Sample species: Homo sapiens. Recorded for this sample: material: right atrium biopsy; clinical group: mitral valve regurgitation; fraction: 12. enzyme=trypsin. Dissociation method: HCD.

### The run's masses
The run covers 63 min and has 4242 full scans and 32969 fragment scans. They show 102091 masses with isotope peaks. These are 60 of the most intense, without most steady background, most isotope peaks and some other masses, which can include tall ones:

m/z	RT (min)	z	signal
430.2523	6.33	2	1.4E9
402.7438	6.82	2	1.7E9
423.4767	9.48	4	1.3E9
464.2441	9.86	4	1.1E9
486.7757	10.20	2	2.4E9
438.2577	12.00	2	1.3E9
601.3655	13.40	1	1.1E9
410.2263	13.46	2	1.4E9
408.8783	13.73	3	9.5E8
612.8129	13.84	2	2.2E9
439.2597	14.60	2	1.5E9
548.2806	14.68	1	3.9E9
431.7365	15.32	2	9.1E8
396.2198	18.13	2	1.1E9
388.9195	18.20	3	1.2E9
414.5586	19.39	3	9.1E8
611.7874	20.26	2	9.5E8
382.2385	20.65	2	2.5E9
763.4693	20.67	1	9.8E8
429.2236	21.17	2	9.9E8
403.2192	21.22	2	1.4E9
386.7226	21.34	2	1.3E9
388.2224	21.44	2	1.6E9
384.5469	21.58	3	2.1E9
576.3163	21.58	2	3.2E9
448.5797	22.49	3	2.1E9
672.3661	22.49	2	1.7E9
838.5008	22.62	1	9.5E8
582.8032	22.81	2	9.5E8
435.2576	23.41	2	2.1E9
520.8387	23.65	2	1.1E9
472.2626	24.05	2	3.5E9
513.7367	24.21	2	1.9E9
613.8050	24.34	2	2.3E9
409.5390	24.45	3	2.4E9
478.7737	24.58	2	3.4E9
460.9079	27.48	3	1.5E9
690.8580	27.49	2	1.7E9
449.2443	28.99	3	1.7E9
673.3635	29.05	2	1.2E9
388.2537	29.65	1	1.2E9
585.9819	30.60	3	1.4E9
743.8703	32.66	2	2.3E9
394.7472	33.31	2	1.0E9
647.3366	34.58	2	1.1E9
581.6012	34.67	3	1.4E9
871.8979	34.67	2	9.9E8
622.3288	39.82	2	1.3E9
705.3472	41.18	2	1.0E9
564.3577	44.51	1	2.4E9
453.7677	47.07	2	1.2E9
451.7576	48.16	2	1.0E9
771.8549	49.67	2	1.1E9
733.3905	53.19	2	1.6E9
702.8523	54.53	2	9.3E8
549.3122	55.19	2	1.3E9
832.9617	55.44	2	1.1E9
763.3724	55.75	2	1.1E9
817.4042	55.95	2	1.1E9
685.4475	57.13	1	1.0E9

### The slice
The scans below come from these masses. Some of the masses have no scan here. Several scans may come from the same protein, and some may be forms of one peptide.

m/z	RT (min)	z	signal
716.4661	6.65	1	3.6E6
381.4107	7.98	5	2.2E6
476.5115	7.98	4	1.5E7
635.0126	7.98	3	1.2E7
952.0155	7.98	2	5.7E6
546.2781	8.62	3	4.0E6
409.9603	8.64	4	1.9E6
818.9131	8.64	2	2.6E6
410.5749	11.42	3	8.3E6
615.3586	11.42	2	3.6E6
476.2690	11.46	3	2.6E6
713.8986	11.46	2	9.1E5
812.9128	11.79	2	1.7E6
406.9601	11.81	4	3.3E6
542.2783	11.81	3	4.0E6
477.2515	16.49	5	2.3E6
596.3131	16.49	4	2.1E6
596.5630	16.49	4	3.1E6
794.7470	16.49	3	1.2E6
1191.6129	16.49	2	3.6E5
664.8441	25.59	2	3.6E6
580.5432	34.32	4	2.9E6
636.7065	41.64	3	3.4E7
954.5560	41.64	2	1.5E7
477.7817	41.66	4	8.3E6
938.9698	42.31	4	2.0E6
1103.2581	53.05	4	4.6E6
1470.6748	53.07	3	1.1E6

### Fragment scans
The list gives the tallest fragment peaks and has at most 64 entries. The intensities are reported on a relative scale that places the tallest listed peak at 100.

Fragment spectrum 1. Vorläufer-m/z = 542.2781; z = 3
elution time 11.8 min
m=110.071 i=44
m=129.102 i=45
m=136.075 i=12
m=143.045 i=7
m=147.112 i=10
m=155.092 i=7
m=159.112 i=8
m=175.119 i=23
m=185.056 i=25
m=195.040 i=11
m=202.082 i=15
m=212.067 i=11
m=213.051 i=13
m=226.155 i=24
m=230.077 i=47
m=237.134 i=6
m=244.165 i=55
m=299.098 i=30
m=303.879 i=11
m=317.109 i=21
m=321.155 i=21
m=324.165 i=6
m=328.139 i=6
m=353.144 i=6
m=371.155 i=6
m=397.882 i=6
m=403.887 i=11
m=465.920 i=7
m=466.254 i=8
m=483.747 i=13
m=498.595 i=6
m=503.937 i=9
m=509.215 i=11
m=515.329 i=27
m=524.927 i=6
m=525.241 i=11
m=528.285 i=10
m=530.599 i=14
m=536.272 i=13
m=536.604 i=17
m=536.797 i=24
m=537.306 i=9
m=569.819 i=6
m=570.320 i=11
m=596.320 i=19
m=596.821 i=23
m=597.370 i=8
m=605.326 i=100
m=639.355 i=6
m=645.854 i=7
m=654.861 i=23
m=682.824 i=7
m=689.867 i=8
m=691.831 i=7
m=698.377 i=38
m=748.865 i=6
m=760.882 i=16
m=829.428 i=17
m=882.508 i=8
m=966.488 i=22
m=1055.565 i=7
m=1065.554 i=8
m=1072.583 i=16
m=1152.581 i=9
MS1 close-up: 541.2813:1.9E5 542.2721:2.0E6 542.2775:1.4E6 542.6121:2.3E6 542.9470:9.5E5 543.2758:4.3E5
Assignments: 147.112 y1+ +K, 244.165 y2+ +P, 597.370 y5+ +PQK, 882.508 y7+ +ER, 1072.583 y8+ +W(kyn), 536.797 y8++, 605.326 y9++ +H, 654.861 y10++ +V, 698.377 y11++ +S, 465.920 y11+++, 503.937 y12+++ +N, 230.077 b2+ +DN, 317.109 b3+ +S, 129.102 y1-H2O+, 226.155 y2-H2O+, 1055.565 y8-NH3+, 528.285 y8-NH3++, 596.320 y9-H2O++, 645.854 y10-H2O++, 689.867 y11-NH3++, 212.067 b2-H2O+, 213.051 b2-NH3+, 299.098 b3-H2O+, 682.824 b11-NH3++, 202.082 a2+, 536.272 parent-H2O+++, 536.604 parent-NH3+++, 237.134 internal-VH, 324.165 internal-SVH, 328.139 internal-HW(kyn), 110.071 H immonium, 466.254 y11+++ isotope, 596.821 y9-H2O++ isotope
ID: DNSVHW(kyn)ERPQKPK
Conf.: strong

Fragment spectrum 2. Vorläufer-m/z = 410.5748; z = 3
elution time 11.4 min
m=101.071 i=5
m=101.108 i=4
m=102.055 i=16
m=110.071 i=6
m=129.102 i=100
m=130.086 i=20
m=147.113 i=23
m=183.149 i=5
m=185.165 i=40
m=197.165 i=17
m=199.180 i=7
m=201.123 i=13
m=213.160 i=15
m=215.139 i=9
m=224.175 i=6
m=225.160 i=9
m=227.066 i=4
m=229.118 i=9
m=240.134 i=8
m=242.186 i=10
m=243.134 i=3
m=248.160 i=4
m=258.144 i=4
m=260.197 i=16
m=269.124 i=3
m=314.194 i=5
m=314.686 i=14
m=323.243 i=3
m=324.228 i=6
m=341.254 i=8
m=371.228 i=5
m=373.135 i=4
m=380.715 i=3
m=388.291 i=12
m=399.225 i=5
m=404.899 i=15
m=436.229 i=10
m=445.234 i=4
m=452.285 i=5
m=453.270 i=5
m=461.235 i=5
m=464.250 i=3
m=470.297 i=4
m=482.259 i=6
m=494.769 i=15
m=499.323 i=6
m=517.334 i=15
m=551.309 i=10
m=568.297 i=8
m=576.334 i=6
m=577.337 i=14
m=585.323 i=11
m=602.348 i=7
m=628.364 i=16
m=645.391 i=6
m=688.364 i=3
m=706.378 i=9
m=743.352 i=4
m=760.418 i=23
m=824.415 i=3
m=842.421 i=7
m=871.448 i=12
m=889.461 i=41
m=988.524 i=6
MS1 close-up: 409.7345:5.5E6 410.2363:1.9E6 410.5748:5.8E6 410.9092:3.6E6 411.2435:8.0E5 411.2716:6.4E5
Assignments: 147.113 y1+ +K, 260.197 y2+ +L, 388.291 y3+ +K, 517.334 y4+ +E, 645.391 y5+ +Q, 760.418 y6+ +D, 380.715 y6++, 889.461 y7+ +E, 445.234 y7++, 988.524 y8+ +V, 494.769 y8++, 551.309 y9++ +L, 242.186 b2+ +KL, 341.254 b3+ +V, 470.297 b4+ +E, 585.323 b5+ +D, 842.421 b7+ +QE, 129.102 y1-H2O+, 130.086 y1-NH3+, 499.323 y4-H2O+, 628.364 y5-NH3+, 314.194 y5-H2O++, 314.686 y5-NH3++, 871.448 y7-H2O+, 436.229 y7-H2O++, 224.175 b2-H2O+, 225.160 b2-NH3+, 323.243 b3-H2O+, 324.228 b3-NH3+, 452.285 b4-H2O+, 453.270 b4-NH3+, 568.297 b5-NH3+, 824.415 b7-H2O+, 101.108 a1+, 404.899 parent-NH3+++, 185.165 internal-LV-CO, 201.123 internal-VE-CO, 213.160 internal-LV, 229.118 internal-VE, 240.134 internal-EK-H2O, 258.144 internal-EK, 371.228 internal-EKL, 373.135 internal-EDQ, 101.071 Q immonium, 102.055 E immonium
ID: KLVEDQEKLK
Conf.: very strong

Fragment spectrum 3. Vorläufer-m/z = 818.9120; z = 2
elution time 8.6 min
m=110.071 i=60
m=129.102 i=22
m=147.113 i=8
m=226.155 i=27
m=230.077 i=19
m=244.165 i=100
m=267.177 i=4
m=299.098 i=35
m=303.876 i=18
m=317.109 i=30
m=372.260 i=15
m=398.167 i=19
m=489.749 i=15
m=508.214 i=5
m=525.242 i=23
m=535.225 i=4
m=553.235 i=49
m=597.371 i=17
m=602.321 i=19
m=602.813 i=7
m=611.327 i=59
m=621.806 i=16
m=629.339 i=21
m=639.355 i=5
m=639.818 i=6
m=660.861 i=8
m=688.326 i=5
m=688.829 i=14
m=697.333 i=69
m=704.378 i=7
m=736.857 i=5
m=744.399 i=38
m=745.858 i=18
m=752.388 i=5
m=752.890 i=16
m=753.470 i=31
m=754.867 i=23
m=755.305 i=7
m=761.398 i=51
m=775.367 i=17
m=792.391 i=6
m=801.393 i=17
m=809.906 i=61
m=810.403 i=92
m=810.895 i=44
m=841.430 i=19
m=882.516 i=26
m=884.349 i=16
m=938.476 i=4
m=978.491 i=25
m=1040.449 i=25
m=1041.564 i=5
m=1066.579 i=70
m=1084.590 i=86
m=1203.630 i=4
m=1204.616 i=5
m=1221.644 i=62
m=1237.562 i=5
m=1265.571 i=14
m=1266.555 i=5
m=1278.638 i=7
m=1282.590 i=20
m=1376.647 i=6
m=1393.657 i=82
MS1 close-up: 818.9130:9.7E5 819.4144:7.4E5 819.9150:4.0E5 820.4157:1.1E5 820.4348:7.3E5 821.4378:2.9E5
Against scan 1, the neutral mass is about 12.00 Da heavier. Shared peaks include that scan's b2+, b3+, y1+, y2+, y5+ and y7+. Shifted by that mass, divided by the ion's charge: scan 1's y8+ to 1084.590, y9++ to 611.327, y10++ to 660.861, y11++ to 704.378.
Assignments: 147.113 y1+ +K, 244.165 y2+ +P, 372.260 y3+ +K, 597.371 y5+ +PQ, 753.470 y6+ +R, 882.516 y7+ +E, 1084.590 y8+ +W(ox), 1221.644 y9+ +H, 611.327 y9++, 660.861 y10++ +V, 704.378 y11++ +S, 761.398 y12++ +N, 230.077 b2+ +DN, 317.109 b3+ +S, 553.235 b5+ +VH, 755.305 b6+ +W(ox), 884.349 b7+ +E, 1040.449 b8+ +R, 1265.571 b10+ +PQ, 1393.657 b11+ +K, 697.333 b11++, 745.858 b12++ +P, 129.102 y1-H2O+, 226.155 y2-H2O+, 1066.579 y8-H2O+, 1203.630 y9-H2O+, 1204.616 y9-NH3+, 602.321 y9-H2O++, 602.813 y9-NH3++, 752.388 y12-H2O++, 752.890 y12-NH3++, 299.098 b3-H2O+, 398.167 b4-H2O+, 535.225 b5-H2O+, 688.326 b11-H2O++, 736.857 b12-H2O++, 525.242 a5+, 1237.562 a10+, 809.906 parent-H2O++, 810.403 parent-NH3++, 110.071 H immonium
ID: DNSVHW(ox)ERPQKPK
Conf.: strong

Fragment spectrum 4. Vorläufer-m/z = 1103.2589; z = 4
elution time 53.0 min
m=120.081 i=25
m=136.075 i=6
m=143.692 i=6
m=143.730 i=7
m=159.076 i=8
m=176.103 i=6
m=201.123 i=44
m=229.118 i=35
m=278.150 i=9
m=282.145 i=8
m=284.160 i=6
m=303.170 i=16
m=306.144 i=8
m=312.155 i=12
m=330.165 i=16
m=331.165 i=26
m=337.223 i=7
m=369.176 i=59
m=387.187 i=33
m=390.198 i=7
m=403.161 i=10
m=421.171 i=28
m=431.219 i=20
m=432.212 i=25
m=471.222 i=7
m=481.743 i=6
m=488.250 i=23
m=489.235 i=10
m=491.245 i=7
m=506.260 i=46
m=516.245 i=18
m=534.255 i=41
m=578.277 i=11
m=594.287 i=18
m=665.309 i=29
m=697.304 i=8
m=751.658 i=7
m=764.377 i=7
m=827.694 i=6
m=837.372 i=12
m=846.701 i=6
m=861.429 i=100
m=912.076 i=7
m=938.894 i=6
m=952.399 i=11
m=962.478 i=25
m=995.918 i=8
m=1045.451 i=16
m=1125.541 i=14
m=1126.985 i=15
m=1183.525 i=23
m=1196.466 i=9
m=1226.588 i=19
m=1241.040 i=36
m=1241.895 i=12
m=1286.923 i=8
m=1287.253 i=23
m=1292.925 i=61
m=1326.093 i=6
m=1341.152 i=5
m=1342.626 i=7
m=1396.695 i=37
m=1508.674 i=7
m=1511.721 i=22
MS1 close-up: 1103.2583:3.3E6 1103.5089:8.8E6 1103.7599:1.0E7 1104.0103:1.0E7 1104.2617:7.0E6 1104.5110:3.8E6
Assignments: 390.198 y3+ +NEK, 491.245 y4+ +T, 578.277 y5+ +S, 665.309 y6+ +S, 764.377 y7+ +V, 861.429 y8+ +P, 431.219 y8++, 962.478 y9+ +T, 481.743 y9++, 1125.541 y10+ +Y, 1226.588 y11+ +T, 1396.695 y13+ +GI, 1511.721 y14+ +N(deam), 1341.152 y23++, 229.118 b2+ +DL, 330.165 b3+ +T, 387.187 b4+ +G, 534.255 b5+ +F, 312.155 b3-H2O+, 369.176 b4-H2O+, 516.245 b5-H2O+, 201.123 a2+, 506.260 a5+, 159.076 internal-TG, 284.160 internal-PVS, 306.144 internal-TGF, 471.222 internal-LNDQ, 594.287 internal-PGPLND, 120.081 F immonium, 136.075 Y immonium
ID: DLTGFPGPLNDQDNEDC(cam)INRHNVYIN(deam)GITYTPVSSTNEK picked at isotope +1
Conf.: strong

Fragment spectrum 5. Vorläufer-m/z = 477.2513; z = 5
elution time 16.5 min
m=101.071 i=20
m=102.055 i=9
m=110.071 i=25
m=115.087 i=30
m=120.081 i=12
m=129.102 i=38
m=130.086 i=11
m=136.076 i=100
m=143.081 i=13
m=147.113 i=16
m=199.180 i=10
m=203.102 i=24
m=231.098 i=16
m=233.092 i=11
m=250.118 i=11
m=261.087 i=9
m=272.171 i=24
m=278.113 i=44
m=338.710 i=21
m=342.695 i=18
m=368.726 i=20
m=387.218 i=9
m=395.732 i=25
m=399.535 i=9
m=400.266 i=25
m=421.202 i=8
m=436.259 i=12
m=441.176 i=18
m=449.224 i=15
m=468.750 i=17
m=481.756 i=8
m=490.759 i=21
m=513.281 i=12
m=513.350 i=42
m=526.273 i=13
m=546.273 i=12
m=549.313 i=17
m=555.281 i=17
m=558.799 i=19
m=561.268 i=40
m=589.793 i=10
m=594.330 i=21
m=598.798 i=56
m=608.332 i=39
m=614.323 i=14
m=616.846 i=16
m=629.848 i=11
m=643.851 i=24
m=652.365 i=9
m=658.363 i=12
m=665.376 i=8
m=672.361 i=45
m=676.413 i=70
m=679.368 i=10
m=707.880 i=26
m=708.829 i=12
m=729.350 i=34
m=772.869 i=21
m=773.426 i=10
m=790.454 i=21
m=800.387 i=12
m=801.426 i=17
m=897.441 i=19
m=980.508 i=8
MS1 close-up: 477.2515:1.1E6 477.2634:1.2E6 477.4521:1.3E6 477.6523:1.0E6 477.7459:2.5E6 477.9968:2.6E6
Assignments: 147.113 y1+ +K, 513.281 y5+, 614.323 y6+ +T, 729.350 y7+ +D, 800.387 y8+ +A, 897.441 y9+ +P, 449.224 y9++, 143.081 b2+ +AA, 679.368 b13++, 129.102 y1-H2O+, 130.086 y1-NH3+, 526.273 b6-H2O+, 115.087 a2+, 101.071 Q immonium, 110.071 H immonium, 136.076 Y immonium
ID: AAGSTRQPIRGYVQPADTGHTAK
Conf.: strong

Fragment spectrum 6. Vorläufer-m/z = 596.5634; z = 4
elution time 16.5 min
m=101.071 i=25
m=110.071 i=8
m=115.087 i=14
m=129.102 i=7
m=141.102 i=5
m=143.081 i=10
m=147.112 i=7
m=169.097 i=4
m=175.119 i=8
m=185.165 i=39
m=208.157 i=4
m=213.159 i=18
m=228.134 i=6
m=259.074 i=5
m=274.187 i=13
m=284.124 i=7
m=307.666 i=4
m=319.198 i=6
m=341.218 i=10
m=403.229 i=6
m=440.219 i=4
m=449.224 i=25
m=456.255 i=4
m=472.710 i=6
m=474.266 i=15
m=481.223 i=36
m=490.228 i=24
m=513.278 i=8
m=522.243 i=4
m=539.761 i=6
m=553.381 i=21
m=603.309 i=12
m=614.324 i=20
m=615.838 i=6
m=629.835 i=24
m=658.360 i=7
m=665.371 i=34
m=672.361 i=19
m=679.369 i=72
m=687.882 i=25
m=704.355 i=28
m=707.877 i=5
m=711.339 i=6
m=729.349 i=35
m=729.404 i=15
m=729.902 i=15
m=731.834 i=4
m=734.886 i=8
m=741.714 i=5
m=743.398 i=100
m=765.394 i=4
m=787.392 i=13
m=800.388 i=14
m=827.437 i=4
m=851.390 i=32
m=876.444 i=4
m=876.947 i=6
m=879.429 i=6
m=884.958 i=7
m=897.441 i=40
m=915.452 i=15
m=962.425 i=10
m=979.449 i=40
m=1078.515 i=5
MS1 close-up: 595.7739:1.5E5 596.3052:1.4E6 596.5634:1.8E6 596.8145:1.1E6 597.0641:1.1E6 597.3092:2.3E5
Assignments: 147.112 y1+ +K, 319.198 y3+ +TA, 456.255 y4+ +H, 513.278 y5+ +G, 614.324 y6+ +T, 307.666 y6++, 729.349 y7+ +D, 800.388 y8+ +A, 897.441 y9+ +P, 449.224 y9++, 143.081 b2+ +AA, 629.835 b12++, 679.369 b13++ +V, 743.398 b14++ +Q, 827.437 b16++ +PA, 884.958 b17++ +D, 129.102 y1-H2O+, 711.339 y7-H2O+, 879.429 y9-H2O+, 440.219 y9-H2O++, 734.886 b14-NH3++, 876.444 b17-NH3++, 115.087 a2+, 141.102 internal-PA-CO, 169.097 internal-PA, 228.134 internal-VQ, 284.124 internal-PAD, 101.071 Q immonium, 110.071 H immonium, 876.947 b17-NH3++ isotope
ID: AAGSTRQPIRGYVQPADTGHTAK picked at isotope +1
Conf.: very strong

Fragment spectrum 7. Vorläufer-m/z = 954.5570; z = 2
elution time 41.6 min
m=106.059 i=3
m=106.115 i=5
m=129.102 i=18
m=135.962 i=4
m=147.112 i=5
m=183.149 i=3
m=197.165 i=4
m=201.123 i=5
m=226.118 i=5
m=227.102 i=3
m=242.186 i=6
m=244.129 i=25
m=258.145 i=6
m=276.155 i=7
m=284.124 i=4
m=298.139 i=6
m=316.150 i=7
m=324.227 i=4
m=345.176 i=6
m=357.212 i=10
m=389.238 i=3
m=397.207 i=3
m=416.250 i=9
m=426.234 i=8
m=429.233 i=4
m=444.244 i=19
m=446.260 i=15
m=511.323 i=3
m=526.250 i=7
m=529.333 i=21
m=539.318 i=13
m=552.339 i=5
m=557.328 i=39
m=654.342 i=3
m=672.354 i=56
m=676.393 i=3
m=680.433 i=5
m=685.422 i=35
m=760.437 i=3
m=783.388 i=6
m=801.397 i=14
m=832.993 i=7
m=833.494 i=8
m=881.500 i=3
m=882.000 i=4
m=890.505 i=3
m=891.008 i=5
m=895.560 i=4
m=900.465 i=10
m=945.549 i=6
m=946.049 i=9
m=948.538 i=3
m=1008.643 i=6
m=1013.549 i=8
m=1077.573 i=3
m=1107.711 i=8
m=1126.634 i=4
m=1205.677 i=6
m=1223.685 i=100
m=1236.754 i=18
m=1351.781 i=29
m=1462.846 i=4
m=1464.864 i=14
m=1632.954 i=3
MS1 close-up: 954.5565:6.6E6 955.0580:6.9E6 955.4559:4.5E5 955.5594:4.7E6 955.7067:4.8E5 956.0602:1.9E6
Assignments: 147.112 y1+ +K, 276.155 y2+ +E, 389.238 y3+ +L, 446.260 y4+ +G, 672.354 y6+ +PE, 801.397 y7+ +E, 900.465 y8+ +V, 1013.549 y9+ +L, 1126.634 y10+ +L, 1223.685 y11+ +P, 1351.781 y12+ +K, 676.393 y12++, 1464.864 y13+ +I, 832.993 y15++ +TV, 890.505 y16++ +D, 244.129 b2+ +KD, 345.176 b3+ +T, 444.244 b4+ +V, 557.328 b5+ +I, 685.422 b6+ +K, 895.560 b8+ +PL, 1008.643 b9+ +L, 1107.711 b10+ +V, 1236.754 b11+ +E, 1462.846 b13+ +PE, 760.437 b14++ +G, 1632.954 b15+ +L, 881.500 b16++ +E, 129.102 y1-H2O+, 258.145 y2-H2O+, 429.233 y4-NH3+, 654.342 y6-H2O+, 783.388 y7-H2O+, 1205.677 y11-H2O+, 882.000 y16-NH3++, 226.118 b2-H2O+, 227.102 b2-NH3+, 426.234 b4-H2O+, 539.318 b5-H2O+, 416.250 a4+, 529.333 a5+, 945.549 parent-H2O++, 946.049 parent-NH3++, 201.123 internal-TV, 242.186 internal-IK, 284.124 internal-PEG, 298.139 internal-DTV-H2O, 316.150 internal-DTV, 324.227 internal-PLL, 397.207 internal-PEGL, 526.250 internal-PEGLE, 552.339 internal-PLLVE, 833.494 y15++ isotope, 891.008 y16++ isotope
ID: KDTVIKPLLVEPEGLEK
Conf.: very strong

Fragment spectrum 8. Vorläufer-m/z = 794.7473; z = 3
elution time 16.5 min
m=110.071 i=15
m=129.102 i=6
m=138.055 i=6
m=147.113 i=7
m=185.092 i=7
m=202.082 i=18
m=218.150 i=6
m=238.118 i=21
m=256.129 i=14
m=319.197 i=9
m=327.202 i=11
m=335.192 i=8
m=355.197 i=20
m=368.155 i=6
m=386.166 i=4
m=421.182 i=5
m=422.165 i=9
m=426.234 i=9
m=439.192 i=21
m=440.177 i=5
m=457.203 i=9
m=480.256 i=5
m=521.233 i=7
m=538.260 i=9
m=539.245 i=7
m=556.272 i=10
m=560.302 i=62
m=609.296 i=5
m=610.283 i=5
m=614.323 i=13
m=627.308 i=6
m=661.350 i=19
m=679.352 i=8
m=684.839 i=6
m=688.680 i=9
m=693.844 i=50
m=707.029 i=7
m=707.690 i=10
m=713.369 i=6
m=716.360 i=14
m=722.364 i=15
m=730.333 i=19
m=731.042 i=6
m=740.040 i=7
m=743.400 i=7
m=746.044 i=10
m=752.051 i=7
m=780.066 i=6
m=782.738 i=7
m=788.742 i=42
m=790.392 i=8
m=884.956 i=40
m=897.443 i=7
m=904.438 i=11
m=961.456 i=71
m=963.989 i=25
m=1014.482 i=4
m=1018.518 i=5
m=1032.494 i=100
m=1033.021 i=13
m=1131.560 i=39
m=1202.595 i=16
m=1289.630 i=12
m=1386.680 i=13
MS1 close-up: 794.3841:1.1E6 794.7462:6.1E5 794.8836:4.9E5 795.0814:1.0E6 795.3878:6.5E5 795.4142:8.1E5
The same neutral mass as scan 5, in a different charge state and at about the same time. Recurring here: that scan's y1+, y6+ and y9+.
Assignments: 147.113 y1+ +K, 218.150 y2+ +A, 319.197 y3+ +T, 614.323 y6+ +TGH, 897.443 y9+ +PAD, 743.400 b14++, 884.956 b17++ +PAD, 963.989 b19++ +TG, 129.102 y1-H2O+, 788.742 parent-H2O+++, 110.071 H immonium
ID: AAGSTRQPIRGYVQPADTGHTAK
Conf.: strong
Likely co-fragmented peptide: SNPSAVAGNETPGASTK [z=2] - 202.082 b2+, 335.192 y3+, 386.166 b4+, 457.203 b5+, 556.272 b6+, 560.302 y6+, 627.308 b7+, 661.350 y7+, 790.392 y8+, 904.438 y9+, 961.456 y10+, 1032.494 y11+, 1131.560 y12+, 1202.595 y13+, 1289.630 y14+, 1386.680 y15+

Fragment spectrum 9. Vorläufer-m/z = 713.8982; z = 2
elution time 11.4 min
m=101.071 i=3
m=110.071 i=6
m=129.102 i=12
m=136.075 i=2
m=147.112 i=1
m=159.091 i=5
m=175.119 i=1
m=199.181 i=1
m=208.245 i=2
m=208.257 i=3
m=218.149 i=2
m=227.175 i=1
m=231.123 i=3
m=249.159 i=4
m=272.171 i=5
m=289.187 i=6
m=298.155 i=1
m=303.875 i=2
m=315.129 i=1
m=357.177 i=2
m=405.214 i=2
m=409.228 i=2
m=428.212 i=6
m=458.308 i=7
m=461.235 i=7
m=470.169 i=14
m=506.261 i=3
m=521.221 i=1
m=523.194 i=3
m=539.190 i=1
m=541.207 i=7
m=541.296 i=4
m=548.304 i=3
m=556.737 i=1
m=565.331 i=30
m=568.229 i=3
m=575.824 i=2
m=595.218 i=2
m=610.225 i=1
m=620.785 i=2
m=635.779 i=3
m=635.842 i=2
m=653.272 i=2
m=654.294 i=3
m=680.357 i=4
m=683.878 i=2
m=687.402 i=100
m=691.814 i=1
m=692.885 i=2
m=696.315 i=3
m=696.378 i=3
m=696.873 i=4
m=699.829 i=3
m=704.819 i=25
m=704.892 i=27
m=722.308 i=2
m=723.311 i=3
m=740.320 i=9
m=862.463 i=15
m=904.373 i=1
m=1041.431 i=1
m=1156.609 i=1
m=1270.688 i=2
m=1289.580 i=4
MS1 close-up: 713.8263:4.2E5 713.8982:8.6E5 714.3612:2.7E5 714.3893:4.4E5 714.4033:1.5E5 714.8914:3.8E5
Assignments: 175.119 y1+ +R, 272.171 y2+ +P, 565.331 y4+ +HR, 680.357 y5+ +D, 575.824 y9++, 405.214 b3+ +YIQ, 506.261 b4+ +T, 862.463 b7+ +LKD, 548.304 y4-NH3+, 249.159 a2+, 704.892 parent-H2O++, 101.071 Q immonium, 110.071 H immonium, 136.075 Y immonium
ID: YIQTLKDHRPR
Conf.: very strong

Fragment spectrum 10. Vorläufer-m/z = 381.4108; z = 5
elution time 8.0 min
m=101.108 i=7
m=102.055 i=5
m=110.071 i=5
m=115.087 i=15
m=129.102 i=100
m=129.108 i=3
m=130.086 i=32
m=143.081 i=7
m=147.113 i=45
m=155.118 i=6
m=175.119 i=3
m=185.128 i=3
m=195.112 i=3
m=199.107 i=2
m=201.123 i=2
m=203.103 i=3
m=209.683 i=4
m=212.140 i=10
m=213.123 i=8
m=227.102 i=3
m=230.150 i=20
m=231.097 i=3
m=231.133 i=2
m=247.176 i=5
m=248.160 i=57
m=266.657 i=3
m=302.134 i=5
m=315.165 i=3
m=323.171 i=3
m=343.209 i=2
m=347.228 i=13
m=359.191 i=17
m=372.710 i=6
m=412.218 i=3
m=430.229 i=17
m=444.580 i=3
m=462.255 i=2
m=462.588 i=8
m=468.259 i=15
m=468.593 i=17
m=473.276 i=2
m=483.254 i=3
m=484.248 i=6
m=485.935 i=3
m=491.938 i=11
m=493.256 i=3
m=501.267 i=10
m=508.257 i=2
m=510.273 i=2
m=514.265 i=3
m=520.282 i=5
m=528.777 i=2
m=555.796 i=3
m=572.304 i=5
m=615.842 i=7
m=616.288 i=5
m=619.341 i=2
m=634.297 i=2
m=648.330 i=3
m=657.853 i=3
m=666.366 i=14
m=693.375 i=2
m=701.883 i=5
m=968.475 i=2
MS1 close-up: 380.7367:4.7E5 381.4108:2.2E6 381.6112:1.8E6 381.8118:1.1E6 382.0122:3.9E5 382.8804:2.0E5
Assignments: 147.113 y1+ +K, 248.160 y2+ +T, 347.228 y3+ +V, 266.657 y5++ +NA, 619.341 y6+ +S, 615.842 y11++, 666.366 y12++ +T, 444.580 y12+++, 701.883 y13++ +A, 468.259 y13+++, 491.938 y14+++ +A, 230.150 b2+ +KT, 359.191 b3+ +E, 430.229 b4+ +A, 501.267 b5+ +A, 572.304 b6+ +A, 129.102 y1-H2O+, 130.086 y1-NH3+, 231.133 y2-NH3+, 201.123 y4-NH3++, 657.853 y12-NH3++, 693.375 y13-NH3++, 212.140 b2-H2O+, 213.123 b2-NH3+, 412.218 b4-H2O+, 483.254 b5-H2O+, 101.108 a1+, 115.087 internal-AA-CO, 143.081 internal-AA, 199.107 internal-PE-CO, 203.103 internal-TT, 227.102 internal-PE, 231.097 internal-TE, 302.134 internal-TEA, 315.165 internal-AAAT, 102.055 E immonium, 468.593 y13+++ isotope
ID: KTEAAATTRKPESNAVTK
Conf.: very strong

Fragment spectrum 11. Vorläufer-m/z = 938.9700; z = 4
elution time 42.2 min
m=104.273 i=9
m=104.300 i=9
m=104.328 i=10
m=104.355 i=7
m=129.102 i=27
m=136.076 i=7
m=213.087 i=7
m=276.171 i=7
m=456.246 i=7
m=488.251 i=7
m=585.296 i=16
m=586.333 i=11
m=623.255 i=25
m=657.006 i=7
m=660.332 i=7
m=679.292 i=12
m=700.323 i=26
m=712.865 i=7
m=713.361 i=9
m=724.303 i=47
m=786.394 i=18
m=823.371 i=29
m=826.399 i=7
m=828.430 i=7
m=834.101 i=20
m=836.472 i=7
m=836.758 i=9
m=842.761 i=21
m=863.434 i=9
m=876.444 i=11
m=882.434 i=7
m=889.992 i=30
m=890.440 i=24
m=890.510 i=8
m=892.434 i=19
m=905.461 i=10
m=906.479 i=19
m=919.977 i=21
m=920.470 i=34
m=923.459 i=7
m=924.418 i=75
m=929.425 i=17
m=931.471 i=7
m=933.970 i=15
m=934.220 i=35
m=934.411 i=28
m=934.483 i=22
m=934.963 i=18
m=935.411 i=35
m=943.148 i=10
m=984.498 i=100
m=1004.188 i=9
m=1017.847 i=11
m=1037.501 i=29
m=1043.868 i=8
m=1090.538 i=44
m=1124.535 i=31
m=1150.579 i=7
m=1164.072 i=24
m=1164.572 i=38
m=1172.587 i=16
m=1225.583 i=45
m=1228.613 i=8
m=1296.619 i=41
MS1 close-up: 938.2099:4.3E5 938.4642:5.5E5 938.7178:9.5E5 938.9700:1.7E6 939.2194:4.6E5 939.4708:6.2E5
Assignments: 623.255 y6+, 724.303 y7+ +T, 823.371 y8+ +V, 924.418 y9+ +T, 1037.501 y10+ +I, 1124.535 y11+ +S, 1225.583 y12+ +T, 1296.619 y13+ +A, 712.865 y14++ +K, 786.394 y15++ +F, 892.434 y17++ +PD, 1017.847 y29+++, 585.296 b5+, 700.323 b6+ +D, 863.434 b16++, 919.977 b17++ +L, 984.498 b18++ +E, 1090.538 b20++ +PD, 1164.072 b21++ +F, 842.761 b23+++ +KA, 876.444 b24+++ +T, 905.461 b25+++ +S, 943.148 b26+++ +I, 933.970 parent-H2O++++, 213.087 internal-PD, 276.171 internal-FK, 488.251 internal-PDFK, 660.332 internal-PDFKAT, 713.361 y14++ isotope, 934.220 parent-H2O++++ isotope, 1164.572 b21++ isotope
ID: RIAEDDGKPRPAFSNALEPDFKATSITVTGSGSC(cam)R picked at isotope +2
Conf.: strong

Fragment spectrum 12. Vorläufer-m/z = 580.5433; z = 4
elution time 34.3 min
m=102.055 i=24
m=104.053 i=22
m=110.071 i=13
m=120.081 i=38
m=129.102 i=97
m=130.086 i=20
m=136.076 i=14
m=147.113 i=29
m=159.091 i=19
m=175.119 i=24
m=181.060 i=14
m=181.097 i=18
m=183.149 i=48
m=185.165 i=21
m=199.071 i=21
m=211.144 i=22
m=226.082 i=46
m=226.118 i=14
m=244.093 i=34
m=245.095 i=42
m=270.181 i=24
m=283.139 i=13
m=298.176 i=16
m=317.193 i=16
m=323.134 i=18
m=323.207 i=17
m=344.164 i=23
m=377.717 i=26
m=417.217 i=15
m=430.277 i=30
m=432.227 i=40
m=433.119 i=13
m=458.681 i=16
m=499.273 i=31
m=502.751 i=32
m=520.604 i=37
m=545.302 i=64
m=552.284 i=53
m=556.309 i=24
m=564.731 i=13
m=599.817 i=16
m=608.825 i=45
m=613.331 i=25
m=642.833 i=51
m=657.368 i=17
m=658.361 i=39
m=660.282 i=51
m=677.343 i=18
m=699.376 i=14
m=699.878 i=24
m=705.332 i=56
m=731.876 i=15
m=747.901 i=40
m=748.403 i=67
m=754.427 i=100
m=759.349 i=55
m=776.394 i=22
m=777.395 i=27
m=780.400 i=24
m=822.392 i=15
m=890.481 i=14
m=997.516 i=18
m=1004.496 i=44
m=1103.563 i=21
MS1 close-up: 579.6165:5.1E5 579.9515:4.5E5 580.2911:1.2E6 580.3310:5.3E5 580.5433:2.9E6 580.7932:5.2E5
Assignments: 175.119 y1+ +R, 317.193 y3+ +AA, 430.277 y4+ +L, 545.302 y5+ +D, 705.332 y6+ +C(cam), 417.217 y7++ +K, 1004.496 y9+ +GN, 502.751 y9++, 1103.563 y10+ +V, 552.284 y10++, 608.825 y11++ +L, 658.361 y12++ +V, 731.876 y13++ +M(ox), 780.400 y14++ +P, 520.604 y14+++, 660.282 b6+, 759.349 b7+ +V, 344.164 y6-H2O++, 599.817 y11-H2O++, 699.878 y13-CH4SO++, 748.403 y14-CH4SO++, 211.144 b2-NH3+, 677.343 b13-H2O++, 270.181 internal-LVG, 433.119 internal-DSDD, 104.053 M immonium
ID: VKDSDDVPM(ox)VLVGNKC(cam)DLAAR picked at isotope +1
Conf.: very strong

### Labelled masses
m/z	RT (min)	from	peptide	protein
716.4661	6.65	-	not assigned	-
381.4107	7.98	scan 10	KTEAAATTRKPESNAVTK	MAP4
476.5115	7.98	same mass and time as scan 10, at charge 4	KTEAAATTRKPESNAVTK	MAP4
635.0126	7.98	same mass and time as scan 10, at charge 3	KTEAAATTRKPESNAVTK	MAP4
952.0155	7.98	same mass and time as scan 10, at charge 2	KTEAAATTRKPESNAVTK	MAP4
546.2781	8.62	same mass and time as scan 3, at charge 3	DNSVHW(ox)ERPQKPK	A2M
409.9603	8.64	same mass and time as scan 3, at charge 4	DNSVHW(ox)ERPQKPK	A2M
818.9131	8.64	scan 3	DNSVHW(ox)ERPQKPK	A2M
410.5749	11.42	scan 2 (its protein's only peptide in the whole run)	KLVEDQEKLK	BCAP29 (rests on one peptide)
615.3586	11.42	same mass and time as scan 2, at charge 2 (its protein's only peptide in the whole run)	KLVEDQEKLK	BCAP29 (rests on one peptide)
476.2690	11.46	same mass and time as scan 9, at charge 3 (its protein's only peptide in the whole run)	YIQTLKDHRPR	CHID1 (rests on one peptide)
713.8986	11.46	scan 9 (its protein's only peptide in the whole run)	YIQTLKDHRPR	CHID1 (rests on one peptide)
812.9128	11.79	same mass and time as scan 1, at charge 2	DNSVHW(kyn)ERPQKPK	A2M
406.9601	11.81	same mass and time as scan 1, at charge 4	DNSVHW(kyn)ERPQKPK	A2M
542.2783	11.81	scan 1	DNSVHW(kyn)ERPQKPK	A2M
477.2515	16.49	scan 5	AAGSTRQPIRGYVQPADTGHTAK	SVIL
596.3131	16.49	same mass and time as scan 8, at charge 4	AAGSTRQPIRGYVQPADTGHTAK	SVIL
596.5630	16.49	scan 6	AAGSTRQPIRGYVQPADTGHTAK picked at isotope +1	SVIL
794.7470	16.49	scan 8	AAGSTRQPIRGYVQPADTGHTAK	SVIL
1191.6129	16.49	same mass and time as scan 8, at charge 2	AAGSTRQPIRGYVQPADTGHTAK	SVIL
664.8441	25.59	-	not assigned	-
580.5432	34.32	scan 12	VKDSDDVPM(ox)VLVGNKC(cam)DLAAR picked at isotope +1	HRAS
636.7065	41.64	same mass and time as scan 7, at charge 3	KDTVIKPLLVEPEGLEK	A2M
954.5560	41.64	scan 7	KDTVIKPLLVEPEGLEK	A2M
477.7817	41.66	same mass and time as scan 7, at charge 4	KDTVIKPLLVEPEGLEK	A2M
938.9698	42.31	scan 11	RIAEDDGKPRPAFSNALEPDFKATSITVTGSGSC(cam)R picked at isotope +2	DAG1
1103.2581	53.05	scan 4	DLTGFPGPLNDQDNEDC(cam)INRHNVYIN(deam)GITYTPVSSTNEK picked at isotope +1	A2M
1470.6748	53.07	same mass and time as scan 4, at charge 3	DLTGFPGPLNDQDNEDC(cam)INRHNVYIN(deam)GITYTPVSSTNEK picked at isotope +1	A2M

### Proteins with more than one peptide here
- Scans 1, 3, 4 and 7: 3 peptides of Alpha-2-macroglobulin (A2M, P01023). These scans cover residues 626-664, 896-912 and 1178-1190 of its 1474 residues.